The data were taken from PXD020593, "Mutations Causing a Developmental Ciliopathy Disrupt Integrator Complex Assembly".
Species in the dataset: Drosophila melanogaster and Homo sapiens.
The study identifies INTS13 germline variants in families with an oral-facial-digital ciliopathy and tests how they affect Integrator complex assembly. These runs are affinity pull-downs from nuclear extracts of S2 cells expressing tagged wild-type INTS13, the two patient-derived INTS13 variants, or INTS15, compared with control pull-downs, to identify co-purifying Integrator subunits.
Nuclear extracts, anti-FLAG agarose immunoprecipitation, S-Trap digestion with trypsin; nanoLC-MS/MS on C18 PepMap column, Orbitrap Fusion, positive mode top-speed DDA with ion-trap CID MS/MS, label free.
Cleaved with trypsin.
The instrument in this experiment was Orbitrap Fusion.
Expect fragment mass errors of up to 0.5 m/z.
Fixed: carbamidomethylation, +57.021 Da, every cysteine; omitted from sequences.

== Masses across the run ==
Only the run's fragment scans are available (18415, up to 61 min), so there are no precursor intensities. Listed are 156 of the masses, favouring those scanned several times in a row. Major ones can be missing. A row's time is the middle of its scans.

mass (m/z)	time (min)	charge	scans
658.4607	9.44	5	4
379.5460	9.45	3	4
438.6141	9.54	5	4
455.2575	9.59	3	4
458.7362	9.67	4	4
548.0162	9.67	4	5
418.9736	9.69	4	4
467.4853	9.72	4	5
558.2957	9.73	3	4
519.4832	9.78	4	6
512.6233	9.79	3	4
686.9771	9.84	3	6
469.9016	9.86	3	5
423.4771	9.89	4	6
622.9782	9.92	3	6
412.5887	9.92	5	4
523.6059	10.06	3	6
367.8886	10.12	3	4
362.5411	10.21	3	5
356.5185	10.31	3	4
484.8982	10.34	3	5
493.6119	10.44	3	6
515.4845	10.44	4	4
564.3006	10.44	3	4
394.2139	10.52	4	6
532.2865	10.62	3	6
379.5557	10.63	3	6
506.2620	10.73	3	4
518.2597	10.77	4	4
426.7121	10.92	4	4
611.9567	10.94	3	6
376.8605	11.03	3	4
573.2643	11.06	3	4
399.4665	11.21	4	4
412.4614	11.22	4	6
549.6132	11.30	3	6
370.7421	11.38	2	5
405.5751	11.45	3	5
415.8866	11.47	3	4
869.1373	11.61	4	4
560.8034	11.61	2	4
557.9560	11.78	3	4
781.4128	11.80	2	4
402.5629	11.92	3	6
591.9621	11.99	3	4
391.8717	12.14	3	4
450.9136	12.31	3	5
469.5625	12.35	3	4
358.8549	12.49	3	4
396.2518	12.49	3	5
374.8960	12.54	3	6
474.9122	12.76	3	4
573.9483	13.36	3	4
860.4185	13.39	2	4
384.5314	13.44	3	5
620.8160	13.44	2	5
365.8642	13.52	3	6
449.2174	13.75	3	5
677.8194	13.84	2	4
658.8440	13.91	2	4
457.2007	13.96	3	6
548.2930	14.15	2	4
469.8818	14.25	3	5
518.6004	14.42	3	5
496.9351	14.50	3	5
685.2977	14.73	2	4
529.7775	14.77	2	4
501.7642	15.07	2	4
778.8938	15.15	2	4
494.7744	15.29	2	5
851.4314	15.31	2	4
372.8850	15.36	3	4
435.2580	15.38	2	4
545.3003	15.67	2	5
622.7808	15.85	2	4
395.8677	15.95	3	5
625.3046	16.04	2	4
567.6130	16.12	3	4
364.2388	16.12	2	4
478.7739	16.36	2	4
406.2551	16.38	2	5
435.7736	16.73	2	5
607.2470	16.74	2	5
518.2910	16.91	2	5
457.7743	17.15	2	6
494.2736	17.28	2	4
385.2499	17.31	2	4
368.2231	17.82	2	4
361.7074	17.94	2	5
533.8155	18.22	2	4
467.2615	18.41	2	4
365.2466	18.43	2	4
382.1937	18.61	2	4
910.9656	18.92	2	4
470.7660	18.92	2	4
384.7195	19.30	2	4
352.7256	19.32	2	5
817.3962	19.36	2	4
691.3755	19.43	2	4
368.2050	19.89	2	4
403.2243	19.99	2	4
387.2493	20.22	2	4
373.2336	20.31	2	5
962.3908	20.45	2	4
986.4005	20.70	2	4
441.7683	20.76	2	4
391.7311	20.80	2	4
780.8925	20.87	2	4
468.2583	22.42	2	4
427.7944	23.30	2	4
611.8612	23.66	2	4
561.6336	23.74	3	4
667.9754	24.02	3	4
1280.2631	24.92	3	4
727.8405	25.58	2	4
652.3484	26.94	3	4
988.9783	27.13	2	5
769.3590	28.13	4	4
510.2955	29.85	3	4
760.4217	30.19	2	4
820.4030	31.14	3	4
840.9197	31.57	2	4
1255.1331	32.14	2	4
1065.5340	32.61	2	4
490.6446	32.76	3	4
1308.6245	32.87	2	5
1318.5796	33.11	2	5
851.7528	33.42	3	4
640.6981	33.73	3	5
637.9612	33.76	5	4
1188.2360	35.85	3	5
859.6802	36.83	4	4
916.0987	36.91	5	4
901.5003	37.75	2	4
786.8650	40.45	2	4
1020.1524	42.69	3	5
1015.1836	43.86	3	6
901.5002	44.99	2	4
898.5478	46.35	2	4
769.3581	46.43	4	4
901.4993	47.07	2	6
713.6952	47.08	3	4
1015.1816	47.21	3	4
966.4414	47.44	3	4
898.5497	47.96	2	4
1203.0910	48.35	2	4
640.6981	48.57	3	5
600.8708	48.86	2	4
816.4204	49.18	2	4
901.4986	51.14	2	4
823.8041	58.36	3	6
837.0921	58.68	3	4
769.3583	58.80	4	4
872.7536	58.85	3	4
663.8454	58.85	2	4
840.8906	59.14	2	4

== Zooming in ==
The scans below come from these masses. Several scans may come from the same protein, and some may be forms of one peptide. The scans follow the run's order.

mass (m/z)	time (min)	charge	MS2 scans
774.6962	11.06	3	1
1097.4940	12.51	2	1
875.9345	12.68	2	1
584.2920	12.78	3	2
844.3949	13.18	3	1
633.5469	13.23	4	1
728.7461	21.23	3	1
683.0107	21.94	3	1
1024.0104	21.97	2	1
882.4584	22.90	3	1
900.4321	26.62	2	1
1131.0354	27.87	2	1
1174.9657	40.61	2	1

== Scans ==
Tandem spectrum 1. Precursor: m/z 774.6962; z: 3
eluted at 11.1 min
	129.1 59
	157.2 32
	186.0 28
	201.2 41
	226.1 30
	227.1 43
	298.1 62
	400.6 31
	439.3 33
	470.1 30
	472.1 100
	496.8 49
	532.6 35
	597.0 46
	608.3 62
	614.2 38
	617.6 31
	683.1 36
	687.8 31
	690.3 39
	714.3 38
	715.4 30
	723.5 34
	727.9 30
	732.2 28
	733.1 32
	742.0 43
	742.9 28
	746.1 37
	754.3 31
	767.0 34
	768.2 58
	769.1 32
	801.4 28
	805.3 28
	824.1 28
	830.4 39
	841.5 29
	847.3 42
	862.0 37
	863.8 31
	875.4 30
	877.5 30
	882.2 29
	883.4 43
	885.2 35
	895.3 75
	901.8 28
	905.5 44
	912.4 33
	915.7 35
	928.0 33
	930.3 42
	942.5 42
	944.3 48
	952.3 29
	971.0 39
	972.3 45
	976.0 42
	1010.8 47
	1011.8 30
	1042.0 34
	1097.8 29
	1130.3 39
Labelled peaks:
  472.1 y4
  801.4 y7
  930.3 y8
  1130.3 y10
  714.3 y13++
  1097.8 y20++
  732.2 y20+++
  226.1 b4++
  824.1 b7
  895.3 b8
  496.8 b9++
  597.0 b11++
  683.1 b19+++
  805.3 y15-H2O++
  877.5 b8-H2O
First choice: KHKGDEEAPEAAEEEAEPVEK
Estimated confidence: probable
Source protein: H/ACA ribonucleoprotein complex subunit 4 (Nop60B, O44081)

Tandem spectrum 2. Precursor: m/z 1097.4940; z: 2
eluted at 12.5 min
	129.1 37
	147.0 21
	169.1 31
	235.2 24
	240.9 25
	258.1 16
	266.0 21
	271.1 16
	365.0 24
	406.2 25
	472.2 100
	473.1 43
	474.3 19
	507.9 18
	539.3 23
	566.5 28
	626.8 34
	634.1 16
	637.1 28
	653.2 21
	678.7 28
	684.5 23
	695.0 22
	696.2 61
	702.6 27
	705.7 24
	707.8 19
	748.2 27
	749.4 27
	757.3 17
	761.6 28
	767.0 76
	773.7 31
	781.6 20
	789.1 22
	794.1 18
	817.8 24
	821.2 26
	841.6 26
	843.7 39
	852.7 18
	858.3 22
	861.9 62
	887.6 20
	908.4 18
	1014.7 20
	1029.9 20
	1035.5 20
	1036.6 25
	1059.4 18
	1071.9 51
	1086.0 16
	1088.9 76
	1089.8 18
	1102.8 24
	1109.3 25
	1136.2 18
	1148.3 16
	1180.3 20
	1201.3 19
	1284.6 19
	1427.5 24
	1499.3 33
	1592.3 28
Relative to scan 1, the neutral mass is about 128.09 Da lighter. Shared peaks include that scan's y4. Shifted by that mass: scan 1's b7 to 696.2 (b6 here), b8 to 767.0 (b7 here).
Labelled peaks:
  147.0 y1
  472.2 y4
  1059.4 y9
  1201.3 y11
  1427.5 y13
  266.0 b2
  696.2 b6
  767.0 b7
  861.9 b16++
  129.1 y1-H2O
  258.1 y2-H2O
  539.3 a5
  1088.9 p-H2O++
  473.1 y4 isotope
First choice: HKGDEEAPEAAEEEAEPVEK
Estimated confidence: probable
Source protein: H/ACA ribonucleoprotein complex subunit 4 (Nop60B, O44081)

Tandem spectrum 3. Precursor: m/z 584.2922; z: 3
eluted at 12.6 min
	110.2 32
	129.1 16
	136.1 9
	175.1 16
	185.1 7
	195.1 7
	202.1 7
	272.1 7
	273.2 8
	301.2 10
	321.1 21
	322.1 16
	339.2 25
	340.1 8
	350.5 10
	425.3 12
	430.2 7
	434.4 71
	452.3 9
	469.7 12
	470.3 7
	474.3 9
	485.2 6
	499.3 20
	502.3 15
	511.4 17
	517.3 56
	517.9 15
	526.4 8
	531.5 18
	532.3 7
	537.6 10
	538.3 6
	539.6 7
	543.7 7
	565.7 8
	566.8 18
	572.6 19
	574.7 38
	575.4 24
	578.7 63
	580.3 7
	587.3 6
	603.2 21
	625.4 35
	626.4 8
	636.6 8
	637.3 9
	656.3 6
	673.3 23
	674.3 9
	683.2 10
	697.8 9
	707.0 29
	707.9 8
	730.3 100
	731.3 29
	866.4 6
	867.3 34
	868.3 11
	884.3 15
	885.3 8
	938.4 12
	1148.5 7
Labelled peaks:
  175.1 y1
  499.3 y4
  673.3 y6
  730.3 y7
  867.3 y8
  434.4 y8++
  938.4 y9
  469.7 y9++
  574.7 y11++
  625.4 y12++
  707.0 y13++
  202.1 b2
  339.2 b3
  603.2 b5
  884.3 b8
  511.4 b9++
  539.6 b10++
  272.1 y2-NH3
  656.3 y6-NH3
  425.3 y8-H2O++
  185.1 b2-NH3
  321.1 b3-H2O
  485.2 b4-NH3
  683.2 b6-NH3
  866.4 b8-H2O
  502.3 b4 or b9-H2O++
  517.3 y14+++ or y10-H2O++
  110.2 Imm-H
  136.1 Imm-Y
  674.3 y6 isotope
  731.3 y7 isotope
  868.3 y8 isotope
  885.3 b8 isotope
First choice: SNHYTPLAHGSSPLNR
Estimated confidence: secure
Source protein: H/ACA ribonucleoprotein complex subunit 4 (Nop60B, O44081)

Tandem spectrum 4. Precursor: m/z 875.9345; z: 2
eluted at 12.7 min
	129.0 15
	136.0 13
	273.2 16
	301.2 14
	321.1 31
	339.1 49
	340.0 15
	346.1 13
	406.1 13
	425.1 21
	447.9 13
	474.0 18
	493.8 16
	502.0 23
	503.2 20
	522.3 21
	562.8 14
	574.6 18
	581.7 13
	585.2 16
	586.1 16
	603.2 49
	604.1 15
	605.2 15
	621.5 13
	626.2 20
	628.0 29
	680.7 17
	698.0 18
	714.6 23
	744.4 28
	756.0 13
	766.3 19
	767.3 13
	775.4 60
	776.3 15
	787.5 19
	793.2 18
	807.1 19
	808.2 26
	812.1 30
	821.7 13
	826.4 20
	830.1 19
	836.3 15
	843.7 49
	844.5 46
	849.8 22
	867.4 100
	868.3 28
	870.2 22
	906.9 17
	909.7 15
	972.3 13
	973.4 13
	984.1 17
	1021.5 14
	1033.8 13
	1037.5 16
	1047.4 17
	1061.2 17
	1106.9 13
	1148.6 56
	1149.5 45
The same neutral mass as scan 3, in a different charge state and at about the same time. The peaks in common include that scan's b3, b5 and y8.
Labelled peaks:
  867.4 y8
  1148.6 y11
  775.4 y14++
  339.1 b3
  502.0 b4
  603.2 b5
  1021.5 b9
  321.1 b3-H2O
  585.2 b5-H2O
  136.0 Imm-Y
  604.1 b5 isotope
  868.3 y8 isotope
  1149.5 y11 isotope
First choice: SNHYTPLAHGSSPLNR
Estimated confidence: probable
Source protein: H/ACA ribonucleoprotein complex subunit 4 (Nop60B, O44081)

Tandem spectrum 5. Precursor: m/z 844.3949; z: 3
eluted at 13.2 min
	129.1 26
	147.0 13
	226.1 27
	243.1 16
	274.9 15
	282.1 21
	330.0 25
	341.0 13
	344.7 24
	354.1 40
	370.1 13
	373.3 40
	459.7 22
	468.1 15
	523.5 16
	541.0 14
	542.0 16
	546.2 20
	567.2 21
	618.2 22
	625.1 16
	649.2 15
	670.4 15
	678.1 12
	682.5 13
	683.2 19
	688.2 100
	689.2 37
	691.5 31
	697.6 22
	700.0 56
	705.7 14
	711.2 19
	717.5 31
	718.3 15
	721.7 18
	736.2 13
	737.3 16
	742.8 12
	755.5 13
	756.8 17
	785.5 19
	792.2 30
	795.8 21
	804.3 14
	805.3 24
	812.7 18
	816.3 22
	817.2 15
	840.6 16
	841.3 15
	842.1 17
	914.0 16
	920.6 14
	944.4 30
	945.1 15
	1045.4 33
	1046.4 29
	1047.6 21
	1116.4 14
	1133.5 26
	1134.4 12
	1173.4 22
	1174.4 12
Labelled peaks:
  373.3 y3
  688.2 y6
  344.7 y6++
  816.3 y7
  944.4 y8
  1045.4 y9
  1173.4 y10
  700.0 y12++
  274.9 b2
  618.2 b5
  717.5 b6
  804.3 b7
  459.7 b8++
  1133.5 b10
  567.2 b10++
  691.5 b18+++
  370.1 b3-H2O
  1116.4 b10-NH3
  785.5 b14-H2O++
  689.2 y6 isotope
  718.3 b6 isotope
  1134.4 b10 isotope
  1174.4 y10 isotope
First choice: HHLDDVSNQSPQQTQQPMSPTR
Estimated confidence: secure
Source protein: Patronin (Patronin, A1ZAU8)

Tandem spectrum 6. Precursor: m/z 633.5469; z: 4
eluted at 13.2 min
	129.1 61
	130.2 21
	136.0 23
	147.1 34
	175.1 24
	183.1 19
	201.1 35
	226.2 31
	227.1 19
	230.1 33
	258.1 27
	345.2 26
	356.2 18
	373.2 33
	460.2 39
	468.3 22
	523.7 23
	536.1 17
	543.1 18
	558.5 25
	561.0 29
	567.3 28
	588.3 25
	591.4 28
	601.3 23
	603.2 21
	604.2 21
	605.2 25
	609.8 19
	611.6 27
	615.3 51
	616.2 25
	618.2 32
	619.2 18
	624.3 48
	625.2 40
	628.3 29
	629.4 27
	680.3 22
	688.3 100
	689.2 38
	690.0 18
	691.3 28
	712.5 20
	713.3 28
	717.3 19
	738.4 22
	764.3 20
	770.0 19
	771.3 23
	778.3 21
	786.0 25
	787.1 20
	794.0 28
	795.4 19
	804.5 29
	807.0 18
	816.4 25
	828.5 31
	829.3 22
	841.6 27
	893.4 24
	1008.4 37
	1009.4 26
The same neutral mass as scan 5, in a different charge state and at about the same time. Shared peaks include that scan's b5, b6, b7, b10++, y3, y6 and y7.
Labelled peaks:
  175.1 y1
  373.2 y3
  460.2 y4
  591.4 y5
  688.3 y6
  816.4 y7
  618.2 b5
  717.3 b6
  804.5 b7
  567.3 b10++
  356.2 y3-NH3
  523.7 b9++ or y9++
  615.3 b16+++ or b11++
  689.2 y6 isotope
First choice: HHLDDVSNQSPQQTQQPMSPTR
Estimated confidence: secure
Source protein: Patronin (Patronin, A1ZAU8)

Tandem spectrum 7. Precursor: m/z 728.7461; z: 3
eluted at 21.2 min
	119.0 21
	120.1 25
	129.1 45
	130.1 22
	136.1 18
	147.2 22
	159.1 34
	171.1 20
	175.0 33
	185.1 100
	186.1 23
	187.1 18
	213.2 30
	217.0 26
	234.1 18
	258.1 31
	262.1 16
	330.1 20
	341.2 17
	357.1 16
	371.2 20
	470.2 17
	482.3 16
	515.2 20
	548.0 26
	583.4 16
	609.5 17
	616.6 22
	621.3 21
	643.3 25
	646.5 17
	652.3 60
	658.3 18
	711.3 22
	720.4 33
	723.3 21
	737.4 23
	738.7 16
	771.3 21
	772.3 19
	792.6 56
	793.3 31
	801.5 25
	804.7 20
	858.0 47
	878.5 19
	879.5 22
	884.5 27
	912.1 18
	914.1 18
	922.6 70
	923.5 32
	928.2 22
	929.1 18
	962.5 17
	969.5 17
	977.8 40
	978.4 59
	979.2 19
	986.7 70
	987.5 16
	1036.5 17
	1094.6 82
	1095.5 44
Labelled peaks:
  175.0 y1
  515.2 y5
  258.1 y5++
  643.3 y6
  771.3 y7
  884.5 y8
  1094.6 y10
  548.0 y10++
  616.6 y11++
  737.4 y13++
  801.5 y14++
  858.0 y15++
  922.6 y16++
  986.7 y17++
  658.3 y17+++
  1036.5 y18++
  213.2 b2
  341.2 b3
  470.2 b4
  583.4 b5
  711.3 b6
  185.1 a2
  1095.5 y10 isotope
First choice: LVQEIQQNHPLLQQAAVVR
Estimated confidence: secure
Source protein: Protein associated with topo II related - 1, isoform A (Patr-1, Q9VEN9)

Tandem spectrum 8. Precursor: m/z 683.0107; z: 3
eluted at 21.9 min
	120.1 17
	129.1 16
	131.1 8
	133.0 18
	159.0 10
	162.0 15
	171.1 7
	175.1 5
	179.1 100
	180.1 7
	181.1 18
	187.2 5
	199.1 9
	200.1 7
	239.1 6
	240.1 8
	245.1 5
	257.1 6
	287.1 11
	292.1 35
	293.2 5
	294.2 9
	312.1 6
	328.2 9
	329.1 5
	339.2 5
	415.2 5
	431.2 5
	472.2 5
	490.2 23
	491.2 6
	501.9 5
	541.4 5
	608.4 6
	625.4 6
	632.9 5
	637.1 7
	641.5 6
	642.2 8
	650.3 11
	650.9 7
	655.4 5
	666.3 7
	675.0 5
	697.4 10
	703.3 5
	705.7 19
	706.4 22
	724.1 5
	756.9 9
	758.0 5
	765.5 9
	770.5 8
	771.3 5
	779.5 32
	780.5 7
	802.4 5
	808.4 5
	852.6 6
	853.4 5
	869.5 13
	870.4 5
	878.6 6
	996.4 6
Labelled peaks:
  179.1 y1
  292.1 y2
  490.2 y4
  159.0 b2
  287.1 b3
  415.2 b4
  625.4 b6
  852.6 b8
  642.2 b12++
  705.7 b13++
  779.5 b14++
  878.6 b16++
  162.0 y1-NH3
  472.2 y4-H2O
  608.4 b6-NH3
  770.5 b14-H2O++
  869.5 b16-H2O++
  131.1 a2
  120.1 Imm-F
  491.2 y4 isotope
First choice: SAQKPLKVDDEAQFPTLC
Estimated confidence: secure
Source protein: FI06040p (CG11844-RB, B5RIY3)

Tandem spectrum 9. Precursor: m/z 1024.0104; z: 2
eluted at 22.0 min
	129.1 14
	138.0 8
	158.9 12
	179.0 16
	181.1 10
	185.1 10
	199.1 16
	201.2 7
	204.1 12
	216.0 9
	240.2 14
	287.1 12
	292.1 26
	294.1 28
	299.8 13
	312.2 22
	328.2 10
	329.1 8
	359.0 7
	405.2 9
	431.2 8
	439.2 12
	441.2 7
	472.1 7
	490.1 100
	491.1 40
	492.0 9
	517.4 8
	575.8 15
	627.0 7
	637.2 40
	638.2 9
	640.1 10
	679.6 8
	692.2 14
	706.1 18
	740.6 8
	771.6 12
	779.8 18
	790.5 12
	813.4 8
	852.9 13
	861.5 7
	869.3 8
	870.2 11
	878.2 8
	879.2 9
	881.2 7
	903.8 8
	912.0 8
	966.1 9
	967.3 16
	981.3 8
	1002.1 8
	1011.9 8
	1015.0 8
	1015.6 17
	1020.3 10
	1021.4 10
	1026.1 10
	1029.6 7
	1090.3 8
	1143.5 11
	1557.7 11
The same neutral mass as scan 8, in a different charge state and at about the same time. The peaks in common include that scan's b2, b3, y1, y2 and y4.
Labelled peaks:
  179.0 y1
  292.1 y2
  490.1 y4
  637.2 y5
  881.2 y15++
  158.9 b2
  287.1 b3
  1557.7 b14
  472.1 y4-H2O
  1015.0 p-H2O++
  491.1 y4 isotope
  638.2 y5 isotope
First choice: SAQKPLKVDDEAQFPTLC
Estimated confidence: probable
Source protein: FI06040p (CG11844-RB, B5RIY3)

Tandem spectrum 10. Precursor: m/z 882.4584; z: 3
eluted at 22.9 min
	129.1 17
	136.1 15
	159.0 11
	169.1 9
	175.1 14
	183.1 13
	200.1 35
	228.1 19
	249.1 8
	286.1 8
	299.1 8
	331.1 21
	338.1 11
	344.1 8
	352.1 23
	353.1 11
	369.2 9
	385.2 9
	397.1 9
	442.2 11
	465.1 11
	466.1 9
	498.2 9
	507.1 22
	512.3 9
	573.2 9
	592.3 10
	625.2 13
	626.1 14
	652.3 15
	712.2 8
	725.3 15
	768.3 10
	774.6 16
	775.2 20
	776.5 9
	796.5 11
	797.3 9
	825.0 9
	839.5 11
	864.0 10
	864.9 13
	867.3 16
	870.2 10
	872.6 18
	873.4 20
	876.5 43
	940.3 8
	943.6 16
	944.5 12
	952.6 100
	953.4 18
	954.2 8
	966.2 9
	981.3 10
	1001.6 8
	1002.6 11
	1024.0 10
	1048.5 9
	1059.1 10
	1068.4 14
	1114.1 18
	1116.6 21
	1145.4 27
Labelled peaks:
  175.1 y1
  442.2 y4
  652.3 y6
  796.5 y8
  867.3 y9
  981.3 y10
  1068.4 y11
  952.6 y19++
  1059.1 y21++
  1116.6 y22++
  839.5 b8
  940.3 b9
  397.1 b4-NH3
  625.2 b6-H2O
  626.1 b6-NH3
  725.3 b7-NH3
  200.1 a2
  228.1 b2 or y2-H2O
  876.5 p-H2O+++
First choice: QVSVDNVPTVSSHNLSNAGSPLPVAR
Estimated confidence: secure
Source protein: Patronin (Patronin, A1ZAU8)

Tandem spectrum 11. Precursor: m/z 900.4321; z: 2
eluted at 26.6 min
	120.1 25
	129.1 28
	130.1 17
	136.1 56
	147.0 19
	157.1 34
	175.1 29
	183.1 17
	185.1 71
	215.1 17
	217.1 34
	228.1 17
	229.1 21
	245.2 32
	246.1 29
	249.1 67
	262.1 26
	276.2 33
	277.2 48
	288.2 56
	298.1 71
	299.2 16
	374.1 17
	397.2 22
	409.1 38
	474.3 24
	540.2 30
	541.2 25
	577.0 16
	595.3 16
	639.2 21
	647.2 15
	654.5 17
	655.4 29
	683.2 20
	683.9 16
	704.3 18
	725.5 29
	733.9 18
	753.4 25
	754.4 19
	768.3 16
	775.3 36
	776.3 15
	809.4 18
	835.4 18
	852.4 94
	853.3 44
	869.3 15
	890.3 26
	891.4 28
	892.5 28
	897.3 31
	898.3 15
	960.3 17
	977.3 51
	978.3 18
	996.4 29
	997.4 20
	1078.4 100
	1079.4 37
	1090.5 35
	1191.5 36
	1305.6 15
Labelled peaks:
  147.0 y1
  262.1 y2
  409.1 y3
  540.2 y4
  639.2 y5
  768.3 y6
  897.3 y7
  996.4 y8
  683.2 y12++
  733.9 y13++
  277.2 b2
  129.1 y1-H2O
  474.3 b5-H2O
  249.1 a2
  891.4 p-H2O++
  120.1 Imm-F
  136.1 Imm-Y
  898.3 y7 isotope
  997.4 y8 isotope
First choice: LYGTGPSQVEEVMFDK
Estimated confidence: secure
Source protein: Patronin (Patronin, A1ZAU8)

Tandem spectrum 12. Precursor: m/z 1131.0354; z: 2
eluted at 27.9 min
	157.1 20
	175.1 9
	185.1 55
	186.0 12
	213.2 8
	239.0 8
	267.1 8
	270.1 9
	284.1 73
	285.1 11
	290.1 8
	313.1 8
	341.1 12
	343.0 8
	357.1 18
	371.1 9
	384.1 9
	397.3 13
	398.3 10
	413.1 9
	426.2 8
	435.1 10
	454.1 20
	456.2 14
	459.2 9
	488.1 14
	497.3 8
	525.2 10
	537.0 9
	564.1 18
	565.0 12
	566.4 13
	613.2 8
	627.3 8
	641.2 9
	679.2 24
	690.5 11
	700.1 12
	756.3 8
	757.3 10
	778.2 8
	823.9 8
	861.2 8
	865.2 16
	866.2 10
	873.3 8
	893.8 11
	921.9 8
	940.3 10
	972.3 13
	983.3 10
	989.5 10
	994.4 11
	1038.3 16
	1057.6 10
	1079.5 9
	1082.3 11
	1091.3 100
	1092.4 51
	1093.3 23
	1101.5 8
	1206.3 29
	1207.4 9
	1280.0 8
Labelled peaks:
  175.1 y1
  435.1 y3
  564.1 y4
  679.2 y5
  778.2 y6
  865.2 y7
  994.4 y8
  1091.3 y9
  1206.3 y10
  989.5 y18++
  185.1 b2
  284.1 b3
  397.3 b4
  454.1 b5
  525.2 b6
  426.2 a5
  497.3 a6
  157.1 a2 or y1-H2O
  866.2 y7 isotope
  1092.4 y9 isotope
  1207.4 y10 isotope
First choice: ALVIGADSTNLDPESVDEMER
Estimated confidence: secure
Source protein: Patronin (Patronin, A1ZAU8)

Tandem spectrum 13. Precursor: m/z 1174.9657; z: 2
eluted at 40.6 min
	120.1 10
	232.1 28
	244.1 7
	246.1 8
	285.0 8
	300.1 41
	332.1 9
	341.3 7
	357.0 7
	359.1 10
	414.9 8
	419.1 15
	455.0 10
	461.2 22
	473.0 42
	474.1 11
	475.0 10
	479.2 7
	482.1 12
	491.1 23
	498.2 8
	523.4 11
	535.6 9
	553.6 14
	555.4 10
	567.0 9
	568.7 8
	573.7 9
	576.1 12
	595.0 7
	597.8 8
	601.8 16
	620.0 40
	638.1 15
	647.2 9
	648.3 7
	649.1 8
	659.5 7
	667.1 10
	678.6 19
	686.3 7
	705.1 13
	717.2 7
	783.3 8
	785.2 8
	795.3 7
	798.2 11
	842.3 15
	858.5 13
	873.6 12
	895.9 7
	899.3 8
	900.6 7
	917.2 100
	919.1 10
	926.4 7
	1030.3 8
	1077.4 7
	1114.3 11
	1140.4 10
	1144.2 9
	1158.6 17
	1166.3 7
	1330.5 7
Labelled peaks:
  232.1 y2
  461.2 y5
  576.1 y6
  705.1 y7
  917.2 y9
  1030.3 y10
  1144.2 y11
  491.1 b4
  638.1 b5
  785.2 b6
  842.3 b7
  899.3 y9-H2O
  473.0 b4-H2O
  620.0 b5-H2O
  120.1 Imm-F
  474.1 b4-H2O isotope
First choice: (ac)-MDDSFFGFDTNLPDEDGGDGR
Estimated confidence: secure
Source protein: Protein associated with topo II related - 1, isoform A (Patr-1, Q9VEN9)

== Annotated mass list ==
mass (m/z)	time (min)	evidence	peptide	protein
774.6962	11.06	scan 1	KHKGDEEAPEAAEEEAEPVEK	Nop60B
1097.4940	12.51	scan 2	HKGDEEAPEAAEEEAEPVEK	Nop60B
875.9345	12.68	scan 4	SNHYTPLAHGSSPLNR	Nop60B
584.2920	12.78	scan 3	SNHYTPLAHGSSPLNR	Nop60B
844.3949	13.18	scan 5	HHLDDVSNQSPQQTQQPMSPTR	Patronin
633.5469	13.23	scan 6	HHLDDVSNQSPQQTQQPMSPTR	Patronin
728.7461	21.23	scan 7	LVQEIQQNHPLLQQAAVVR	Patr-1
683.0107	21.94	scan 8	SAQKPLKVDDEAQFPTLC	FI06040p (B5RIY3)
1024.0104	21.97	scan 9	SAQKPLKVDDEAQFPTLC	FI06040p (B5RIY3)
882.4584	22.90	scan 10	QVSVDNVPTVSSHNLSNAGSPLPVAR	Patronin
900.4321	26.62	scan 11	LYGTGPSQVEEVMFDK	Patronin
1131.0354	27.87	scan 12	ALVIGADSTNLDPESVDEMER	Patronin
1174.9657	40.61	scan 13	(ac)-MDDSFFGFDTNLPDEDGGDGR	Patr-1

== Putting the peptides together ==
- Scans 1, 2, 3 and 4: 3 peptides of H/ACA ribonucleoprotein complex subunit 4 (Nop60B, O44081). These scans cover residues 64-79 and 469-489 of its 508 residues.
- Scans 5, 6, 10, 11 and 12: 4 peptides of Patronin (Patronin, A1ZAU8). These scans cover residues 511-536, 1210-1231, 1246-1266 and 1565-1580 of its 1630 residues.
- Scans 7 and 13: 2 peptides of Protein associated with topo II related - 1, isoform A (Patr-1, Q9VEN9). These scans cover residues 1-21 and 442-460 of its 968 residues.